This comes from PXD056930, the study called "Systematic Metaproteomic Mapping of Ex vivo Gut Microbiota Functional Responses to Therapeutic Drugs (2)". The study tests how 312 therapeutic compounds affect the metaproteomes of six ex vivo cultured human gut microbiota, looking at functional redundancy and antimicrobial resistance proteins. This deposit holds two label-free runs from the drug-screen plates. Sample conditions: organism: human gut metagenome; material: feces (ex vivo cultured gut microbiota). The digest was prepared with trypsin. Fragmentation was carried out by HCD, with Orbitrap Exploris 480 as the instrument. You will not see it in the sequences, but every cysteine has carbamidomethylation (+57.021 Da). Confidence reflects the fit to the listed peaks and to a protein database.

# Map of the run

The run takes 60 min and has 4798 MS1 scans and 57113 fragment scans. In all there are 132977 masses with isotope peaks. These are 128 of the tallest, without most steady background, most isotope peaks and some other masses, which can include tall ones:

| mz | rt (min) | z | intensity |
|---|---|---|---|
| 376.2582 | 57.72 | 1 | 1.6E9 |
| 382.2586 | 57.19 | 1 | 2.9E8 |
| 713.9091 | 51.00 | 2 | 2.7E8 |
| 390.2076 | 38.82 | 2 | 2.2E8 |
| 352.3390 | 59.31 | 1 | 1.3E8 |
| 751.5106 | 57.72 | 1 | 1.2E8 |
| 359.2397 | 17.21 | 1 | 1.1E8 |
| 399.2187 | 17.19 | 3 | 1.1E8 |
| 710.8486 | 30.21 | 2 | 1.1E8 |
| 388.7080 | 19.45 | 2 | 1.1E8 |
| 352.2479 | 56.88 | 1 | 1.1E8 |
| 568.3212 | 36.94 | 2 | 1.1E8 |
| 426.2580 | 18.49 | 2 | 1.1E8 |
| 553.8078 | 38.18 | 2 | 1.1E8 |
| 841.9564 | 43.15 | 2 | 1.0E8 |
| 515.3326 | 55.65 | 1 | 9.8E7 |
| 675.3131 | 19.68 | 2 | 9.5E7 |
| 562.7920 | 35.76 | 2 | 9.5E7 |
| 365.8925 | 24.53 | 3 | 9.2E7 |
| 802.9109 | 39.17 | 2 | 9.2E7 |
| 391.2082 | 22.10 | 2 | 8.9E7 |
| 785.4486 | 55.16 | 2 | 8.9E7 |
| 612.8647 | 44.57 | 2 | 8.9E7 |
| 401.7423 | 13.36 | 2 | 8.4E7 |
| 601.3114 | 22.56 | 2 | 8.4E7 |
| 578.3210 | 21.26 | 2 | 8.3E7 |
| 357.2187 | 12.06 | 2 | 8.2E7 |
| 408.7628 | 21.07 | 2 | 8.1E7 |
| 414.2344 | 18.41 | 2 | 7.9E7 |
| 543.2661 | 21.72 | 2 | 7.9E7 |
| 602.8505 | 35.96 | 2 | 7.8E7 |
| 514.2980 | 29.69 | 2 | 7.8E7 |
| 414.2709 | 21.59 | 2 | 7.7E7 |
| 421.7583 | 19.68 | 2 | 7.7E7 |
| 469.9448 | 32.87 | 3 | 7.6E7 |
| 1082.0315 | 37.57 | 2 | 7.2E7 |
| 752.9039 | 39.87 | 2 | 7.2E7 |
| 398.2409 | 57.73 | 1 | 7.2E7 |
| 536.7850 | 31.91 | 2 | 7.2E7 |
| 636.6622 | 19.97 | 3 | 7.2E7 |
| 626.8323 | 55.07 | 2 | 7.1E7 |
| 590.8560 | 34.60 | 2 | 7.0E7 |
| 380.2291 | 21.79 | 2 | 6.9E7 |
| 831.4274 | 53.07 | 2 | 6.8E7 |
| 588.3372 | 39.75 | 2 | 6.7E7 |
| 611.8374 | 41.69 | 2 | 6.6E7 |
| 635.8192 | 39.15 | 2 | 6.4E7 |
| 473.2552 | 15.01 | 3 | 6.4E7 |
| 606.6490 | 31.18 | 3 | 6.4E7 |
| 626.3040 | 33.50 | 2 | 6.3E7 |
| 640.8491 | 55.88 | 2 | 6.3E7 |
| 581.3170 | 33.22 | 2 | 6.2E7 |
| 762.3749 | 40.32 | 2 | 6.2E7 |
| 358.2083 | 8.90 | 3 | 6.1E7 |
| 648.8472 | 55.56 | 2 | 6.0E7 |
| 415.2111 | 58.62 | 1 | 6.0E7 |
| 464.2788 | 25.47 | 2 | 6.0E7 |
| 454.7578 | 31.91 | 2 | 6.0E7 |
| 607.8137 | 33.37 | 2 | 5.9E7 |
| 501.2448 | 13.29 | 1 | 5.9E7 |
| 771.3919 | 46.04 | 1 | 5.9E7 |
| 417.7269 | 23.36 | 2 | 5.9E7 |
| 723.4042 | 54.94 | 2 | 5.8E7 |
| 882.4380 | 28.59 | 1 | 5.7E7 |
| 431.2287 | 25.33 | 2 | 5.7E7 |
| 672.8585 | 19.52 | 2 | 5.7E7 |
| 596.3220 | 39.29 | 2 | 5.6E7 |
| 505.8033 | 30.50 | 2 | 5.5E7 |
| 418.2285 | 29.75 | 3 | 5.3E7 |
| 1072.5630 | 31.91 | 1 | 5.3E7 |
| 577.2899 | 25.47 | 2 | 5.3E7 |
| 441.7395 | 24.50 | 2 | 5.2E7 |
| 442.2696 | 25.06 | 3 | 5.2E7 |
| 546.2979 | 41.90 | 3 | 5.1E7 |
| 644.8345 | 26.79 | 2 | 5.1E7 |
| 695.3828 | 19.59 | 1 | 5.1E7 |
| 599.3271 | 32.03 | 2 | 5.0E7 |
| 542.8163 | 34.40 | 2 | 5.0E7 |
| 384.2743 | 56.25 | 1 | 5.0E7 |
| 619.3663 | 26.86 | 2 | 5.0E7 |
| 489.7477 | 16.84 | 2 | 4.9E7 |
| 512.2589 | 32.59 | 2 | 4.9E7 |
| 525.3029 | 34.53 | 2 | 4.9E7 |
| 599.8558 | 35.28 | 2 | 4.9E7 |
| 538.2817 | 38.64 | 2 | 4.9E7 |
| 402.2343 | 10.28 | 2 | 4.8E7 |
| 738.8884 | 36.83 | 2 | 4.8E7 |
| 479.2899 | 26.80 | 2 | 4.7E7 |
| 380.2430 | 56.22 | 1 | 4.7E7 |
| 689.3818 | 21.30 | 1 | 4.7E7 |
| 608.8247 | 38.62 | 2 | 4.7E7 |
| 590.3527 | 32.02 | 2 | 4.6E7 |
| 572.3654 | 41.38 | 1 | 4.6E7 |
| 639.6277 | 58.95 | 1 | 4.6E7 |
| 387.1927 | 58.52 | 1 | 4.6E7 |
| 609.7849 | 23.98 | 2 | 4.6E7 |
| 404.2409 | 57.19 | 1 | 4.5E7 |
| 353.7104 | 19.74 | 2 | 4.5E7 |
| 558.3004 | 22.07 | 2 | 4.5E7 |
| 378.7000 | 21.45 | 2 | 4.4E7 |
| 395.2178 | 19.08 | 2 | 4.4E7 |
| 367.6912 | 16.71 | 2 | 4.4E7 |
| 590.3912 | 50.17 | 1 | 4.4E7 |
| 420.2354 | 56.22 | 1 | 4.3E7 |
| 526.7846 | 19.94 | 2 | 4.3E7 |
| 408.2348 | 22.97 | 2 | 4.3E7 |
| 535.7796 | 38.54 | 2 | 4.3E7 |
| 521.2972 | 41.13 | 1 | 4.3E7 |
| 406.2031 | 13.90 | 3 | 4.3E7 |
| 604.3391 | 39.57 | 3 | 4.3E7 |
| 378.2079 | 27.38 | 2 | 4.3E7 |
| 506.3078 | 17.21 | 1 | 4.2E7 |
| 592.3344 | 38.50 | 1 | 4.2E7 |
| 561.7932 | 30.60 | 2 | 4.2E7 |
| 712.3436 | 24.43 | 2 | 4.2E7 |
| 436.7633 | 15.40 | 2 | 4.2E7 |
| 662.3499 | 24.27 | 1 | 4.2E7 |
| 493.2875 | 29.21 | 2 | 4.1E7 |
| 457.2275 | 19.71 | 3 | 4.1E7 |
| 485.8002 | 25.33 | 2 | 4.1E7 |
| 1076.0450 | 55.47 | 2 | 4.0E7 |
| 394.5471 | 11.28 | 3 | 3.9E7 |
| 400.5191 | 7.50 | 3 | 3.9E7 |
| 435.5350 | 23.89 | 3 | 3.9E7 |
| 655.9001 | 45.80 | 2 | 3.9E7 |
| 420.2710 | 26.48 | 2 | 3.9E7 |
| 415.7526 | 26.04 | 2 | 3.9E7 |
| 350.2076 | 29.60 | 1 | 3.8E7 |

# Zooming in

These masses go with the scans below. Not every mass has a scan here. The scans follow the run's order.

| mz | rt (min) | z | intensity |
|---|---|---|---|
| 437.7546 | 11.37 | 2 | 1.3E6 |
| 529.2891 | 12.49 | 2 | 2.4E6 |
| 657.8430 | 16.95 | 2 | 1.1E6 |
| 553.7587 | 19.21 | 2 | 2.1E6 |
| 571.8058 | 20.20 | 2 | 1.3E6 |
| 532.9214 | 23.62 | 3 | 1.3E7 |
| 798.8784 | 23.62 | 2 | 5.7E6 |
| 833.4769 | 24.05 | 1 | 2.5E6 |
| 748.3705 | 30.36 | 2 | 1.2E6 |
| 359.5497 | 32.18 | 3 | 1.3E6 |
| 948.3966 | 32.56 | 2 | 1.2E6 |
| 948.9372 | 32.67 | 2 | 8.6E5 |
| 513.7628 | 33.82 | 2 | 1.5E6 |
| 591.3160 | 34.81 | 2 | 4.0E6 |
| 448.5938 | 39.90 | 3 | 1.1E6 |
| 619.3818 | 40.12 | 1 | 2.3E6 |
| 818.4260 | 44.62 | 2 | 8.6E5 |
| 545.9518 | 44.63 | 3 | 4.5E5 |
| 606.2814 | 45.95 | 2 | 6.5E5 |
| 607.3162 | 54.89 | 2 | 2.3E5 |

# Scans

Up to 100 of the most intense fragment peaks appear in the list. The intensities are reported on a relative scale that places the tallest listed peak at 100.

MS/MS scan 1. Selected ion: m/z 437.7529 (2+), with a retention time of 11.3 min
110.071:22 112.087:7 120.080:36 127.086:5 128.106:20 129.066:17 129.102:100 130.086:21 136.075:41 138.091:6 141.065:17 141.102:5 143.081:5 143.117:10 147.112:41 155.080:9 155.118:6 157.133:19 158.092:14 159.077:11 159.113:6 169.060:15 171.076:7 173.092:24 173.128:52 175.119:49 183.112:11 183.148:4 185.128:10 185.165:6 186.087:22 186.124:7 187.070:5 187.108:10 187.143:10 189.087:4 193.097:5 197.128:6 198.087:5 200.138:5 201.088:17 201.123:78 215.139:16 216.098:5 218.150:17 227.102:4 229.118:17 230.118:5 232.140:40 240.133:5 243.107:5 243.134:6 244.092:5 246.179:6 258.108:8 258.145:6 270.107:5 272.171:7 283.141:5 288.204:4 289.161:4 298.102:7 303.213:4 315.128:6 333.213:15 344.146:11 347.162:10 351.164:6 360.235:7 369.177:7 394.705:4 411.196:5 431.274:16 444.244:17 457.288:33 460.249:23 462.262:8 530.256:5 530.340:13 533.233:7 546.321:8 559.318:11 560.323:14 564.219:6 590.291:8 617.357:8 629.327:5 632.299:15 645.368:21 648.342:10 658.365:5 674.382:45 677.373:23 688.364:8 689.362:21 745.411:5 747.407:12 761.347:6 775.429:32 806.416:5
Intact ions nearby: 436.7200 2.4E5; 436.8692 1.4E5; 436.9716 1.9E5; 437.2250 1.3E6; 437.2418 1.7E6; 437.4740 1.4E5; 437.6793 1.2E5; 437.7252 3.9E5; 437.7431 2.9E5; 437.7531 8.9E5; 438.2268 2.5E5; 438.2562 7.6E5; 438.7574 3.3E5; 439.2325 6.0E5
What each peak is: y1 147.112, y2 246.179, y3 333.213, y5 546.321, y6 617.357, y7 674.382, y8 775.429, b2 201.123, b3 258.145, b7 629.327, y1-H2O 129.102, y1-NH3 130.086, b2-H2O 183.112, b3-H2O 240.133, a2 173.128, internal-GAN 243.107
Match: VTGANVSVK (high, 95%)

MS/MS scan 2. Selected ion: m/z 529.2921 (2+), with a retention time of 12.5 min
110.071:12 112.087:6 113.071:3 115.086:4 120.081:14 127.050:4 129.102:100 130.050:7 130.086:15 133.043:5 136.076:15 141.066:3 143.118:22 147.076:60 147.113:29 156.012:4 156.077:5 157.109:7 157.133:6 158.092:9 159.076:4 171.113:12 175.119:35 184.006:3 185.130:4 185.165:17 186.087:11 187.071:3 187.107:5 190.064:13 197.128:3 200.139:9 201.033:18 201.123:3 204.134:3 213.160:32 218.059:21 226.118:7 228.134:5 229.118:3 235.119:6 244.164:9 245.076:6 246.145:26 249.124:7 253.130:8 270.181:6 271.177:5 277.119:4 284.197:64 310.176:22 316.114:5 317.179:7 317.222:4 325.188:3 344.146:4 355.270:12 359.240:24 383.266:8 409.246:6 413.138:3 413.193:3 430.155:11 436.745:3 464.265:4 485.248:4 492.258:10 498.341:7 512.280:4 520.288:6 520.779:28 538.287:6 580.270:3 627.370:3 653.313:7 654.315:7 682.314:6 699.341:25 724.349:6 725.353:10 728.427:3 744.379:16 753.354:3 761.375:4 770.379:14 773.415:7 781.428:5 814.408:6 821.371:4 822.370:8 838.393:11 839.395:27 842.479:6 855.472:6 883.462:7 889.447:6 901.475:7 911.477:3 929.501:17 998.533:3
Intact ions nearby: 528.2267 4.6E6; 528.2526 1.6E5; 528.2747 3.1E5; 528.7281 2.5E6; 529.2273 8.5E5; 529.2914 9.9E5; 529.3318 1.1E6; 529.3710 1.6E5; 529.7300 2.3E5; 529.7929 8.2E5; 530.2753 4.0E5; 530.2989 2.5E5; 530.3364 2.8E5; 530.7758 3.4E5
What each peak is: y1 175.119, y3 359.240, y7 773.415, y8 901.475, b4 485.248, b6 699.341, b7 770.379, b8 883.462, y1-H2O 157.109, y1-NH3 158.092, y2-NH3 271.177, b6-NH3 682.314, b7-NH3 753.354, a8 855.472, p-H2O 2+ 520.288, p-NH3 2+ 520.779, R-NH3 immonium 112.087
Match: RQAEVDAIR (very high, 99%)

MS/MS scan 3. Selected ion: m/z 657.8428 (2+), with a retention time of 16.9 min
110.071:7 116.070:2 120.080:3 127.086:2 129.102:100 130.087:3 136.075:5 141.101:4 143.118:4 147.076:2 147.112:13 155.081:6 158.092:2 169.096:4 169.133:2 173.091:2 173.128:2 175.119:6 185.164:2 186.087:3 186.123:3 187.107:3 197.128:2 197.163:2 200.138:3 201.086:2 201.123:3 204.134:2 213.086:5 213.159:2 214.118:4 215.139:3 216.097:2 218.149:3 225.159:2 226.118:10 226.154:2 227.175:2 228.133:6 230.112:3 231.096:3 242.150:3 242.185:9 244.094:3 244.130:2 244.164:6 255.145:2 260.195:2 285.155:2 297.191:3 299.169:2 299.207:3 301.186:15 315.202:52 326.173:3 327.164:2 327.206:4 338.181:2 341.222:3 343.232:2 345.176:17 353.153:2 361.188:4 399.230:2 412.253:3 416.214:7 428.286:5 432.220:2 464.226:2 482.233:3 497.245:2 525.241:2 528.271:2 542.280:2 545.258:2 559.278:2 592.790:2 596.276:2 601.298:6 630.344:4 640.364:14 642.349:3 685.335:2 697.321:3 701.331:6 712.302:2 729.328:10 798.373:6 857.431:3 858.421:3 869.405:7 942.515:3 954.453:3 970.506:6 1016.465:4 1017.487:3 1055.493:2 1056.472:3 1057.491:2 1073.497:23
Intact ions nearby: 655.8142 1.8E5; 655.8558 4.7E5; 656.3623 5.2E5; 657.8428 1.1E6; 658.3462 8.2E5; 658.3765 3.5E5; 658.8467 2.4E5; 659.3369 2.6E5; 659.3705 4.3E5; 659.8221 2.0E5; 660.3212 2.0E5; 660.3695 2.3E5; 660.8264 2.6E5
What each peak is: y4 345.176, y5 482.233, y6 596.276, y7 697.321, y8 798.373, y9 869.405, y10 1016.465, y11 1073.497, y12 2+ 601.298, b2 242.185, b3 299.207, b9 970.506, y2-H2O 173.091, y3-H2O 230.112, y4-H2O 327.164, y5-H2O 464.226, y11-H2O 1055.493, y11-NH3 1056.472, y12-NH3 2+ 592.790, b2-NH3 225.159, a9 942.515, internal-PGA 226.118, internal-TNH 353.153, H immonium 110.071, F immonium 120.080
Match: LKGFATTNHPGAT (very high, 99%)

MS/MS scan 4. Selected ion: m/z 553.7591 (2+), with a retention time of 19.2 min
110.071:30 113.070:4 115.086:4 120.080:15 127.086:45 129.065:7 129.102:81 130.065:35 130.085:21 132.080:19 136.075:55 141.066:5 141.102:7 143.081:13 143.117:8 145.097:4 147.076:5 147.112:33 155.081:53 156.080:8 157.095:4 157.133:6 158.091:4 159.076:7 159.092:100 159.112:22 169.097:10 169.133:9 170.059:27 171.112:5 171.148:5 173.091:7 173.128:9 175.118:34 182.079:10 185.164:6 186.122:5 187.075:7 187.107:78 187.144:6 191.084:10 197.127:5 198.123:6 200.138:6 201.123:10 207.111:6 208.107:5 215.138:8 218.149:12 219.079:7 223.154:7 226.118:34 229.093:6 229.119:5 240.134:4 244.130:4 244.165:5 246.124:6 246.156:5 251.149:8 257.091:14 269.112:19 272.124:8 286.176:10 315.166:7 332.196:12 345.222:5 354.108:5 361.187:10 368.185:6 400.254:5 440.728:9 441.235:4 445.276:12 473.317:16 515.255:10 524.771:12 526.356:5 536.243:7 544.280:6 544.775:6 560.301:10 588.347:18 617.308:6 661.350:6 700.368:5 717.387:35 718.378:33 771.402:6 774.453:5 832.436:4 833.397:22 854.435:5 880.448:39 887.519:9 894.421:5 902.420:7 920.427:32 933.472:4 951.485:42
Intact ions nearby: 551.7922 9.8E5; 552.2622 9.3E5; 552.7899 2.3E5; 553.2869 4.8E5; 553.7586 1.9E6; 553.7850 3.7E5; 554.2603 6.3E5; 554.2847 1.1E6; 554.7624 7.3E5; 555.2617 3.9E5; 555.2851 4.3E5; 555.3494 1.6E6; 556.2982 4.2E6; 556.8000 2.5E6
What each peak is: y1 147.112, y2 218.149, y3 332.196, y4 445.276, y5 560.301, y6 661.350, y7 718.378, y8 833.397, y9 920.427, y1-H2O 129.102, y1-NH3 130.085, y2-H2O 200.138, y2-NH3 201.123, y3-NH3 315.166, y7-H2O 700.368, y9-H2O 902.420, a2 246.124, W immonium 159.092
Match: WSDGTDLNAK (very high, 99%)

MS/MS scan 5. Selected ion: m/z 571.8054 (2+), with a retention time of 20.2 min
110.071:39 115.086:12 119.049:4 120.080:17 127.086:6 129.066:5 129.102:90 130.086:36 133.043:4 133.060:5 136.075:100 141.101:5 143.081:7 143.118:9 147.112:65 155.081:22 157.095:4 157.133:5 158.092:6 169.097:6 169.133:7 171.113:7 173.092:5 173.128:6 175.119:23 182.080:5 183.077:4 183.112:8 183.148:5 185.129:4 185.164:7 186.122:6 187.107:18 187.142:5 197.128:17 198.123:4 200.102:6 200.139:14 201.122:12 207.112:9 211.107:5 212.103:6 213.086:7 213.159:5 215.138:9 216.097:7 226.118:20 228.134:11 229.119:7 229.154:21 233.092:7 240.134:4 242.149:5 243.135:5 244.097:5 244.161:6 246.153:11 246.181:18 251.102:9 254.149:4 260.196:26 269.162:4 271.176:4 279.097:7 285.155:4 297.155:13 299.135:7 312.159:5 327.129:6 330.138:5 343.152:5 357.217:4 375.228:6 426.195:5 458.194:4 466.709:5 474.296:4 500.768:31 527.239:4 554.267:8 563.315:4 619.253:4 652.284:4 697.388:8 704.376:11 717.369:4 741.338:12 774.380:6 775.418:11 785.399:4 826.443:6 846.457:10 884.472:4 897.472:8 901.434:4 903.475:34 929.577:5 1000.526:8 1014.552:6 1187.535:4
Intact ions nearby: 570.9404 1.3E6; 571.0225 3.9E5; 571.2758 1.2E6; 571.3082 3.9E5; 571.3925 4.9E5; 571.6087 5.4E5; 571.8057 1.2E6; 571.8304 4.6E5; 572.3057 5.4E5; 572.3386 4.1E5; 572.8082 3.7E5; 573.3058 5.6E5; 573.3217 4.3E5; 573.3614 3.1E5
What each peak is: y1 147.112, y2 260.196, y4 474.296, y6 704.376, y7 775.418, y8 846.457, y9 903.475, y10 1000.526, y10 2+ 500.768, b2 143.081, b3 240.134, b4 297.155, y1-H2O 129.102, y1-NH3 130.086, y3-H2O 357.217, a2 115.086, a4 269.162, internal-GAA 200.102, internal-APG 226.118
Match: AAPGAATEVDLK (very high, 99%)

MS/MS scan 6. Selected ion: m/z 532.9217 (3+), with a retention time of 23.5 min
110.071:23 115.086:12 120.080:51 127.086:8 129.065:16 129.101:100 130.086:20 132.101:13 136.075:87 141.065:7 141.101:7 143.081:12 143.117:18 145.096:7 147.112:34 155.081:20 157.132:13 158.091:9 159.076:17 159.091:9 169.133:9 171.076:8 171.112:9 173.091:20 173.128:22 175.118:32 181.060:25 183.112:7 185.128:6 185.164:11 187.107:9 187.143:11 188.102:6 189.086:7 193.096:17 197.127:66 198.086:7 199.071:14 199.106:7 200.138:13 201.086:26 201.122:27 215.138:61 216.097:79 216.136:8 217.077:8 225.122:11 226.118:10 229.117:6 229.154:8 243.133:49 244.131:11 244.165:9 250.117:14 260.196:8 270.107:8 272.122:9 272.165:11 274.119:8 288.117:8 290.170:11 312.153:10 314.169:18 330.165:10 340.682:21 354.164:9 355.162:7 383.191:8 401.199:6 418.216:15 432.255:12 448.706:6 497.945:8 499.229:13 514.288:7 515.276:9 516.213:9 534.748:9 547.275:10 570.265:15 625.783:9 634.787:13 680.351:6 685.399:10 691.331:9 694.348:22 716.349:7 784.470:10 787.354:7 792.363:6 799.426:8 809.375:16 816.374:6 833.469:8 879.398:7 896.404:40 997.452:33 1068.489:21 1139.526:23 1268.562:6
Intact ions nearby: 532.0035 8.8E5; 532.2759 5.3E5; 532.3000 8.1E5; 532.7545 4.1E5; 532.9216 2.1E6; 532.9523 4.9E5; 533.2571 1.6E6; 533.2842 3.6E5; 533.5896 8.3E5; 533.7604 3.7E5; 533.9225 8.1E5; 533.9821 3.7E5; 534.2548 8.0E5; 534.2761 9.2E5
What each peak is: y1 147.112, y3 432.255, y4 547.275, y5 694.348, y6 809.375, y7 896.404, y7 2+ 448.706, y8 997.452, y8 2+ 499.229, y9 1068.489, y9 2+ 534.748, y10 1139.526, y10 2+ 570.265, y11 1268.562, y11 2+ 634.787, y12 2+ 691.331, b2 216.097, y1-H2O 129.101, y1-NH3 130.086, y11-H2O 2+ 625.783, b2-H2O 198.086, b2-NH3 199.071, b3-NH3 312.153, a2 188.102, internal-EAA 272.122, internal-IEA 314.169, F immonium 120.080
Match: SQIEAATSDFDREK (very high, 99%)

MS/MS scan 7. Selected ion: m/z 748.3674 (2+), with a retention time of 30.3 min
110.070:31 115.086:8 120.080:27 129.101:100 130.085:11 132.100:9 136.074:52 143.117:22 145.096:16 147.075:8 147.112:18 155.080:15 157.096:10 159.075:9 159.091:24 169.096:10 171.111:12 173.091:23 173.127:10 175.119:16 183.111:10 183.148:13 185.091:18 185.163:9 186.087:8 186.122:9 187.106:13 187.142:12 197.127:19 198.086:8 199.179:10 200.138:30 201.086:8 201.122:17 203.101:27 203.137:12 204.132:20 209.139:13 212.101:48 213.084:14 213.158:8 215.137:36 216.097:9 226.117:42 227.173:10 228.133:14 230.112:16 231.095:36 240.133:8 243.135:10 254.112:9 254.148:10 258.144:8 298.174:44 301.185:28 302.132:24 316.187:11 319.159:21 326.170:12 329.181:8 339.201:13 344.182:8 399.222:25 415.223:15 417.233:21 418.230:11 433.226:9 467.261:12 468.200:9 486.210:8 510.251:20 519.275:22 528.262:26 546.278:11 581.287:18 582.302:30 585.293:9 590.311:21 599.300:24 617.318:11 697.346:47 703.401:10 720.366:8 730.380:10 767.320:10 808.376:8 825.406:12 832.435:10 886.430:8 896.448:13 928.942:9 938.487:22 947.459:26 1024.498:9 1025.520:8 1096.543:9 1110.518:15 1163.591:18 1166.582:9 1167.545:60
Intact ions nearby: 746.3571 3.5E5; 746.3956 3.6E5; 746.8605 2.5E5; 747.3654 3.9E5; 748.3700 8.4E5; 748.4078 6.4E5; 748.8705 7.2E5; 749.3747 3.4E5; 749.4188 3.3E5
What each peak is: y1 147.112, y2 204.132, y3 319.159, y4 418.230, y5 519.275, y6 590.311, y7 703.401, y8 832.435, y9 947.459, y10 1110.518, y11 1167.545, b2 173.091, b3 230.112, b4 329.181, y1-H2O 129.101, y1-NH3 130.085, y2-H2O 186.122, y2-NH3 187.106, y3-NH3 302.132, b2-H2O 155.080, b3-H2O 212.101, a2 145.096, a4 301.185, internal-TGV-H2O 240.133, internal-TGV 258.144, Y immonium 136.074
Match: ATGVGYDELATVN(deam)GK (very high, 99%)

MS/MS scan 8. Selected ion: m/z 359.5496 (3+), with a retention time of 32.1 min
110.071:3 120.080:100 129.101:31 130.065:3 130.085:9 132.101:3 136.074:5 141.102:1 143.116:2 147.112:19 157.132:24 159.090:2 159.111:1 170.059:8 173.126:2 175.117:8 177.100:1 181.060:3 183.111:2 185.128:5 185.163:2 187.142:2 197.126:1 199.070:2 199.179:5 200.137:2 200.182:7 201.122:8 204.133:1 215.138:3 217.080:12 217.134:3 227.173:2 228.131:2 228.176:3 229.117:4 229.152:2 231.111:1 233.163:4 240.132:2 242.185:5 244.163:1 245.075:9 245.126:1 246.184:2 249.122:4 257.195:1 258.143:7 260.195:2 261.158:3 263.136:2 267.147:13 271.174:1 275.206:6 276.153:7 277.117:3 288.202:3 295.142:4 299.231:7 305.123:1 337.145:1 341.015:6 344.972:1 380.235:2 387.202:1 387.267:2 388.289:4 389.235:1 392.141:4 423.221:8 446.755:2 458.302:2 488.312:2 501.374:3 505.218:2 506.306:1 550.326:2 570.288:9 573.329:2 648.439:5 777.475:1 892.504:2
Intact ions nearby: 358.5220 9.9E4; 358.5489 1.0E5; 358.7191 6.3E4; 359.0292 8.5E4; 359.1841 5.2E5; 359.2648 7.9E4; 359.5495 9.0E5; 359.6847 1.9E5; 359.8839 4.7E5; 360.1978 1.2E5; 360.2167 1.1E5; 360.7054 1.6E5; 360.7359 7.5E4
What each peak is: y1 147.112, y2 275.206, y3 388.289, y4 501.374, y5 648.439, y6 777.475, y7 892.504, y7 2+ 446.755, b2 185.128, y1-H2O 129.101, y1-NH3 130.085, y2-H2O 257.195, y6-H2O 2+ 380.235, a2 157.132, internal-LL-CO 199.179, internal-ID-CO 201.122, internal-DE-CO 217.080, internal-LL 227.173, internal-ID 229.117, internal-FL-CO 233.163, internal-LK 242.185, internal-DE 245.075, internal-EF-CO 249.122, internal-FL 261.158, internal-EF 277.117, internal-DEF 392.141, F immonium 120.080
Match: AIDEFLLKK (high, 95%)

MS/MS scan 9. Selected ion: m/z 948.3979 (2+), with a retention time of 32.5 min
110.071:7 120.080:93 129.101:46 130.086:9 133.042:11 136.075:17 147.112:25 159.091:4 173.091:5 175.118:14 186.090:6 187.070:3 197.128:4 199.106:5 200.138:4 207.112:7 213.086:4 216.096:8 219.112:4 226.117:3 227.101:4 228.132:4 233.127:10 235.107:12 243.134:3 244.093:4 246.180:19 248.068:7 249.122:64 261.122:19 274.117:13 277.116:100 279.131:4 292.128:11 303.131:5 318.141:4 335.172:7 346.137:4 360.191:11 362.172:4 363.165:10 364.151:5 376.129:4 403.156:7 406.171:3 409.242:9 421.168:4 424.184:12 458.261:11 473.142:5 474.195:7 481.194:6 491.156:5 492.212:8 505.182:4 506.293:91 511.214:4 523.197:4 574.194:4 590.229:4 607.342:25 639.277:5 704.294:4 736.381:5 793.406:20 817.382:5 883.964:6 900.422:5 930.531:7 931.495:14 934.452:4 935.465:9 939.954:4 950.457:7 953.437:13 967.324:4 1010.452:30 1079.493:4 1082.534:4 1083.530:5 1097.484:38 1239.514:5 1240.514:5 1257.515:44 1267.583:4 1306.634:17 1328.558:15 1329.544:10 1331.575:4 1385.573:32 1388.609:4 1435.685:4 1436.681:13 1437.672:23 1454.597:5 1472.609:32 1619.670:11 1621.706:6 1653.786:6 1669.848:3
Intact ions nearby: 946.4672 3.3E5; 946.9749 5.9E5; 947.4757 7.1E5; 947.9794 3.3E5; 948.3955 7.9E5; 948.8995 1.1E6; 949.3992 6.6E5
What each peak is: y1 147.112, y2 246.180, y3 409.242, y4 506.293, y5 607.342, y6 736.381, y7 793.406, y8 953.437, y9 1010.452, y10 1097.484, y11 1257.515, y12 1328.558, y13 1385.573, y14 1472.609, y15 1619.670, b2 277.116, b3 424.184, b4 511.214, b6 639.277, y1-H2O 129.101, y1-NH3 130.086, y11-H2O 1239.514, y14-H2O 1454.597, b3-H2O 406.171, a2 249.122, internal-GE 187.070, internal-TP 199.106, internal-FS-CO 207.112, internal-SGA 216.096, internal-PY-CO 233.127, internal-FS 235.107, internal-CS 248.068, internal-PY 261.122, internal-FSG-H2O 274.117, internal-FSG 292.128, internal-PYV 360.191, internal-FSGA 363.165, internal-SGAC 376.129, internal-EFSG 421.168, F immonium 120.080, C(cam) immonium 133.042, Y immonium 136.075, y11-H2O isotope 1240.514
Match: FEFSGACSGCGETPYVK (very high, 99%)

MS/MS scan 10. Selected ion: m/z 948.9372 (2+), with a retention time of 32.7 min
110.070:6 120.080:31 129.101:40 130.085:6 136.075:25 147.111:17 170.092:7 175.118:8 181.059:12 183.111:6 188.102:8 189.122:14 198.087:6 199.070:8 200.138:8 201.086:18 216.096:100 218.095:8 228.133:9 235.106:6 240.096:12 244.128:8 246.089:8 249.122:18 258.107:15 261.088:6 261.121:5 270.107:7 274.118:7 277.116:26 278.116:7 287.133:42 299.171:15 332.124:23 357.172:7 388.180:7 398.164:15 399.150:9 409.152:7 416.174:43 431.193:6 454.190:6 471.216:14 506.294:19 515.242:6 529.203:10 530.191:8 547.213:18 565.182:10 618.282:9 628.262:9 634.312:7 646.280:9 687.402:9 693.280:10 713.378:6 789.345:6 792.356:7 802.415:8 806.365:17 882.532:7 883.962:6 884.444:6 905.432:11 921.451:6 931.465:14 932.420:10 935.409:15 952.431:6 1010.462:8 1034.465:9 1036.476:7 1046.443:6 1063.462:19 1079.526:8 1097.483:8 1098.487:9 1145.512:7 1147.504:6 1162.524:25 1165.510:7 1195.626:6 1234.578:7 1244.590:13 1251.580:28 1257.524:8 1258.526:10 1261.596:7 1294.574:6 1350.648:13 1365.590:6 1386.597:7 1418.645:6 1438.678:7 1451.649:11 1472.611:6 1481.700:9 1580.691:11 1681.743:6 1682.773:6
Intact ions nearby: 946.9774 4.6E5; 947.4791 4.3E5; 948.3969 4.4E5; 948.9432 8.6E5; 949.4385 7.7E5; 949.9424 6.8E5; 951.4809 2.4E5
What each peak is: y2 189.122, y6 687.402, y7 802.415, y9 1079.526, y11 1251.580, y12 1350.648, y13 1481.700, y15 1681.743, y16 2+ 905.432, b2 216.096, b3 287.133, b4 416.174, b5 547.213, b6 646.280, b13 1451.649, b14 1580.691, y3-H2O 299.171, y11-NH3 1234.578, b2-H2O 198.087, b2-NH3 199.070, b3-NH3 270.107, b4-H2O 398.164, b4-NH3 399.150, b5-H2O 529.203, b5-NH3 530.191, b6-H2O 628.262, a2 188.102, a4 388.180, internal-AEM 332.124, internal-EQV 357.172, internal-AEMV 431.193, Y immonium 136.075
Match: SQAEMVGDNYDKIEQVA (very high, 99%)

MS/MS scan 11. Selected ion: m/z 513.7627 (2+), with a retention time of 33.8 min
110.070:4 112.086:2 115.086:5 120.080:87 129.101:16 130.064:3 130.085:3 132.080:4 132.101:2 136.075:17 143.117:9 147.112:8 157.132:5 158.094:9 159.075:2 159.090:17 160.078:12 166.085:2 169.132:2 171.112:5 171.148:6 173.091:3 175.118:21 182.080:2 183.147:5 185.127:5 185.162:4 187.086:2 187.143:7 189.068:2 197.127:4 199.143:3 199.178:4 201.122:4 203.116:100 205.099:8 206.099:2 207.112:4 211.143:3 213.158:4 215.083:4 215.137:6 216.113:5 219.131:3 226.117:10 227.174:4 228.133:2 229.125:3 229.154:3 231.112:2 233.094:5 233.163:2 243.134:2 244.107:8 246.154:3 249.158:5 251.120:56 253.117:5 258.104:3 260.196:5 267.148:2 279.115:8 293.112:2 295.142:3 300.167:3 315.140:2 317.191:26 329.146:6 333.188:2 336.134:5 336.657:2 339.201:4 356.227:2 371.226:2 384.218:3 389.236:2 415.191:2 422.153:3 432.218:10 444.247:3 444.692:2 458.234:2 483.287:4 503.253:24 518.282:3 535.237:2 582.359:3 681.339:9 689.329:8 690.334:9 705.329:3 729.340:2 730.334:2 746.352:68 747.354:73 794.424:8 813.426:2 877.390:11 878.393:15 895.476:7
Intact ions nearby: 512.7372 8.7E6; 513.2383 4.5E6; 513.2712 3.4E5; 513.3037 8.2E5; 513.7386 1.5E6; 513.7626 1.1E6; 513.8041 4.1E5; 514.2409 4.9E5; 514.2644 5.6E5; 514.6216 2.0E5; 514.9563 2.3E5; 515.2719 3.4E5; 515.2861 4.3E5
What each peak is: y1 147.112, y2 260.196, y3 389.236, y4 518.282, y5 681.339, y6 794.424, y7 895.476, b2 233.094, y1-H2O 129.101, y1-NH3 130.085, y3-H2O 371.226, b2-H2O 215.083, a2 205.099, Y immonium 136.075
Match: MTLYEELK (high, 90%)

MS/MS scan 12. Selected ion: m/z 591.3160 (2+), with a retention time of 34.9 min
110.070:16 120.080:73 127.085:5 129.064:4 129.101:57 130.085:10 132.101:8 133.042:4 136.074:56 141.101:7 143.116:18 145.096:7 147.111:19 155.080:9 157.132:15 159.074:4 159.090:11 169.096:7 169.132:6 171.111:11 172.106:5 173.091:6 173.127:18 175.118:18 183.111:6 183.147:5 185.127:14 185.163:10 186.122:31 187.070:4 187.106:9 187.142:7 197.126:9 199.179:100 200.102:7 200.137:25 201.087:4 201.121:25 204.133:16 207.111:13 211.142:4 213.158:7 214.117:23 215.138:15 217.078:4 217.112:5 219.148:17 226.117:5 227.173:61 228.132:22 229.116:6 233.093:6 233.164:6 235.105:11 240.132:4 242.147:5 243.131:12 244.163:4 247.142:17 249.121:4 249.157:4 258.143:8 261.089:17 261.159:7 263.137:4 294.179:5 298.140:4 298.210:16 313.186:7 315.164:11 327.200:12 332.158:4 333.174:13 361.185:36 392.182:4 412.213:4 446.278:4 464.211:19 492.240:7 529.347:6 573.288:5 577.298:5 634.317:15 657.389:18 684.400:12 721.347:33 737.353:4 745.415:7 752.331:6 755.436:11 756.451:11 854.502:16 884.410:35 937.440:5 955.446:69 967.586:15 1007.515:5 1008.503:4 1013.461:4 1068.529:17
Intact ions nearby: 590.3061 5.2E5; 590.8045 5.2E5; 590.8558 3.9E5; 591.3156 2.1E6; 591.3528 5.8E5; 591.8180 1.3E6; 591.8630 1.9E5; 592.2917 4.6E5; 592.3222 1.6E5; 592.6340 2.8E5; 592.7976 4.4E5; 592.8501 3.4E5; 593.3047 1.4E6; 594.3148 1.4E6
What each peak is: y1 147.111, y2 204.133, y3 333.174, y4 464.211, y5 577.298, y6 634.317, y7 721.347, y8 884.410, y9 955.446, y10 1068.529, b2 227.173, b3 298.210, y1-H2O 129.101, y1-NH3 130.085, y2-H2O 186.122, y2-NH3 187.106, y3-H2O 315.164, y9-H2O 937.440, a2 199.179, internal-SGL-H2O 240.132, internal-SGL 258.143, Y immonium 136.074
Match: ILAYSGLMEGK (very high, 99%)

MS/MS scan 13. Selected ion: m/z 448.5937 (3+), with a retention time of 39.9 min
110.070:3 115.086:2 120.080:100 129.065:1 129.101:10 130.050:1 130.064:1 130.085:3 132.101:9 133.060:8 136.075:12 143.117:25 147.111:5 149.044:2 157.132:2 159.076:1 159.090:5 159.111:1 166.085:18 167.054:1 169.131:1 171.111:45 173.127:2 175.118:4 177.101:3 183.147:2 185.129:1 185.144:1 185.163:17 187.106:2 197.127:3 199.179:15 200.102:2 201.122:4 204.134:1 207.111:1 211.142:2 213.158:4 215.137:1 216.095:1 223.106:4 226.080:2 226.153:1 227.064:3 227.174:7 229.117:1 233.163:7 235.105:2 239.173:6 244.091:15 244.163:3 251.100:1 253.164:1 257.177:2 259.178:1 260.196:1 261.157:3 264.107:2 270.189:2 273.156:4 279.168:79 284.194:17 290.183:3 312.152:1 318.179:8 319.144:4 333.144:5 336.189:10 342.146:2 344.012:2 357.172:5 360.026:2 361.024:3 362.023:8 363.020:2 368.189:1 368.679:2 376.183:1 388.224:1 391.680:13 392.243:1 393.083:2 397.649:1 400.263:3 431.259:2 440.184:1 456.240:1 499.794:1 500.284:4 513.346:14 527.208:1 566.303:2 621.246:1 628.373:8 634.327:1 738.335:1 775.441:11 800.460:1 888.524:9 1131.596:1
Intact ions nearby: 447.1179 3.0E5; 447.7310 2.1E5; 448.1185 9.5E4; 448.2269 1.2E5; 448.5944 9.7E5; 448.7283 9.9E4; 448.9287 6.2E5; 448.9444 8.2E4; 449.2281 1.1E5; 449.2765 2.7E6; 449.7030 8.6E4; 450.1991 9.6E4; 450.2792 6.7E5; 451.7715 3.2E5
What each peak is: y1 147.111, y2 244.163, y3 400.263, y4 513.346, y4 2+ 257.177, y5 628.373, y6 775.441, y6 2+ 388.224, y7 888.524, y9 1131.596, y9 2+ 566.303, b2 213.158, b4 456.240, y1-H2O 129.101, y1-NH3 130.085, y2-H2O 226.153, y8-H2O 2+ 499.794, y8-NH3 2+ 500.284, a2 185.163, internal-IDQ 357.172, internal-LFD 376.183, F immonium 120.080
Match: VIDQLFDLRPK (very high, 99%)

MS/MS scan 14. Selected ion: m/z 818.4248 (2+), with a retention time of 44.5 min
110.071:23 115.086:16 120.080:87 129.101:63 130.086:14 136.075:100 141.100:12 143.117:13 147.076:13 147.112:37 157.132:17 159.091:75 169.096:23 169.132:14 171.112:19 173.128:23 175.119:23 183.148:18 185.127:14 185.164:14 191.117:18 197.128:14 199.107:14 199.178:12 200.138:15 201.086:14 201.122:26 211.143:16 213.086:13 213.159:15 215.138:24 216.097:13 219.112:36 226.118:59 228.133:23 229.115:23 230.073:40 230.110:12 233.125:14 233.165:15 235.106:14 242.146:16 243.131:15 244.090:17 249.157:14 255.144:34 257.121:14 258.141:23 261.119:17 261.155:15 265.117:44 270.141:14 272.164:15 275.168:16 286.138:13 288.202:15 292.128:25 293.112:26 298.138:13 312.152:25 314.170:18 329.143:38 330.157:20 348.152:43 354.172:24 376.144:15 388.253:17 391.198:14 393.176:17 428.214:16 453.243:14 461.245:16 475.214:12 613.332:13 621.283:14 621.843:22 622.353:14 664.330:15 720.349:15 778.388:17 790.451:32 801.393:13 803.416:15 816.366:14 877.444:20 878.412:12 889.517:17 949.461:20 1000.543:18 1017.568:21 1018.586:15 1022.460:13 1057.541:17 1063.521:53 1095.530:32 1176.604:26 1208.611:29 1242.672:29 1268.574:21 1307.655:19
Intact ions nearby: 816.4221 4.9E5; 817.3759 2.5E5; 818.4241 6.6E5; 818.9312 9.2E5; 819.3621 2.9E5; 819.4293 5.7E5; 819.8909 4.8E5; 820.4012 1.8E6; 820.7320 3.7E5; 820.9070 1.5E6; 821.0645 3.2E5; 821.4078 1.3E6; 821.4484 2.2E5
What each peak is: y1 147.112, y2 275.168, y3 388.253, y7 790.451, y8 889.517, y9 1017.568, y11 1242.672, y11 2+ 621.843, b2 293.112, y1-H2O 129.101, y1-NH3 130.086, y2-NH3 258.141, y9-NH3 1000.543, y11-NH3 2+ 613.332, b3-H2O 376.144, a2 265.117, Y immonium 136.075
Match: EYTPQQVSAMILQK (very high, 99%)

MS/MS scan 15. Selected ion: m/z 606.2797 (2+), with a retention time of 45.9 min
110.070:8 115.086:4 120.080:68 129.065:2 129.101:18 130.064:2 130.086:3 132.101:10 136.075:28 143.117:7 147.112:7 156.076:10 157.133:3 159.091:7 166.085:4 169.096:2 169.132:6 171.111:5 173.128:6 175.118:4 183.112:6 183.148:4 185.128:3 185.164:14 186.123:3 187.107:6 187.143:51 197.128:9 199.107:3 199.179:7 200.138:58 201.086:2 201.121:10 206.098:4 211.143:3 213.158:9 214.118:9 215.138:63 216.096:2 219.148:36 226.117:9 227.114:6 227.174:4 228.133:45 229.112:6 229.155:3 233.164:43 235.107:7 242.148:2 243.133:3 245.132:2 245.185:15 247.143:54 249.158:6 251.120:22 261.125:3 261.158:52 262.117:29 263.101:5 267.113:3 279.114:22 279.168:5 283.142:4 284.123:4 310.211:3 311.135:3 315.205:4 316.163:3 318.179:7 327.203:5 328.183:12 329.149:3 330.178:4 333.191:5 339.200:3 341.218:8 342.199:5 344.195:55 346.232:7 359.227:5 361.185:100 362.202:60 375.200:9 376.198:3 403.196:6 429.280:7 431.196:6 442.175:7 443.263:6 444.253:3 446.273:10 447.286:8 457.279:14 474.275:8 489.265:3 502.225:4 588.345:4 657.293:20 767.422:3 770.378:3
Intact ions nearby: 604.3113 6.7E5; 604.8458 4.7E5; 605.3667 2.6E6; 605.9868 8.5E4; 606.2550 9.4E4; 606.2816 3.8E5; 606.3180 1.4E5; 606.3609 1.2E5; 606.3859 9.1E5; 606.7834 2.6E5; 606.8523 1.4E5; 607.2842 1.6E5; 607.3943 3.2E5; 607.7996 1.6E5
What each peak is: y1 156.076, y2 227.114, y4 431.196, y6 657.293, y6 2+ 329.149, y7 770.378, b2 279.114, b3 442.175, a2 251.120, H immonium 110.070, F immonium 120.080, Y immonium 136.075
Match: MFYIPEGFAH (very low, 35%)

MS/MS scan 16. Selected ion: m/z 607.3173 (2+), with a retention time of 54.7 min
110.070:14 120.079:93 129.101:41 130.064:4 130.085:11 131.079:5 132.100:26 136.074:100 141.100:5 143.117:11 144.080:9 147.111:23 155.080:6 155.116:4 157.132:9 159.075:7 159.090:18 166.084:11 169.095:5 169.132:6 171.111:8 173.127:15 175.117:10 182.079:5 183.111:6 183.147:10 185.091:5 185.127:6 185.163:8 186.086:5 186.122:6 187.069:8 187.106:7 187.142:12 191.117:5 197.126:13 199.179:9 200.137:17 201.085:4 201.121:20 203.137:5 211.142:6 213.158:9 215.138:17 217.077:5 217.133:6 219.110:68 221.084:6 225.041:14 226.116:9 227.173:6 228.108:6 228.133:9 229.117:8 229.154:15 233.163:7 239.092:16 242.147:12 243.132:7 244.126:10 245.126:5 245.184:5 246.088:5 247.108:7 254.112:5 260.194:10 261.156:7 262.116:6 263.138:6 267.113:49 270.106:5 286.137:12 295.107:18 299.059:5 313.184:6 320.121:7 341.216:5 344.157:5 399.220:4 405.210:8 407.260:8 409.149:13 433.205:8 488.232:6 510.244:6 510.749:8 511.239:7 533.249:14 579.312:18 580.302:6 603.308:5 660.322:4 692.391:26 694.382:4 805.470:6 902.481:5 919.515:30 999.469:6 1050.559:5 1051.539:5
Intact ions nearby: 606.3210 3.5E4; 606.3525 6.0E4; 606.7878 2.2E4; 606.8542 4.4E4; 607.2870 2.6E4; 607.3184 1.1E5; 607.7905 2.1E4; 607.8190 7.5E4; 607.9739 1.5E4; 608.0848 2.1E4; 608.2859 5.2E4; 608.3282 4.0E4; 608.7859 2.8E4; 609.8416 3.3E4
What each peak is: y1 147.111, y2 260.194, y3 407.260, y5 579.312, y6 692.391, y7 805.470, y8 919.515, y9 1050.559, b2 295.107, b3 409.149, y1-H2O 129.101, y1-NH3 130.085, y8-NH3 902.481, a2 267.113, internal-LGD 286.137, internal-GDF 320.121, internal-NIL 341.216, internal-ILGD 399.220, internal-LGDF 433.205, F immonium 120.079, Y immonium 136.074
Match: YMNILGDFIK (very high, 99%)

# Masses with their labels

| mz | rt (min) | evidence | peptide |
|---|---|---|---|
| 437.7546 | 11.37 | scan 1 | VTGANVSVK |
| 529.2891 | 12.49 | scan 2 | RQAEVDAIR |
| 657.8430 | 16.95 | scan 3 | LKGFATTNHPGAT |
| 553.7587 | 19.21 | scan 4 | WSDGTDLNAK |
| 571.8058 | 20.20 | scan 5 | AAPGAATEVDLK |
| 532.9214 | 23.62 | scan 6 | SQIEAATSDFDREK |
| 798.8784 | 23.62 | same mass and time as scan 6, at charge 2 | SQIEAATSDFDREK |
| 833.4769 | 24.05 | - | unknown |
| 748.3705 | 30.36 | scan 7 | ATGVGYDELATVN(deam)GK |
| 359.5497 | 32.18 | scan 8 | AIDEFLLKK |
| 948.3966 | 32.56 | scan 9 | FEFSGACSGCGETPYVK |
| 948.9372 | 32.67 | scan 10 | SQAEMVGDNYDKIEQVA |
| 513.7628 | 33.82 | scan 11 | MTLYEELK |
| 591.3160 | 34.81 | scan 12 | ILAYSGLMEGK |
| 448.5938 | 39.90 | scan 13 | VIDQLFDLRPK |
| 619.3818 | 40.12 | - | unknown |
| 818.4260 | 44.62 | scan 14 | EYTPQQVSAMILQK |
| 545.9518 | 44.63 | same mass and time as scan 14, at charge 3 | EYTPQQVSAMILQK |
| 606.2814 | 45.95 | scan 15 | MFYIPEGFAH (only a guess) |
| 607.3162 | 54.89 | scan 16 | YMNILGDFIK |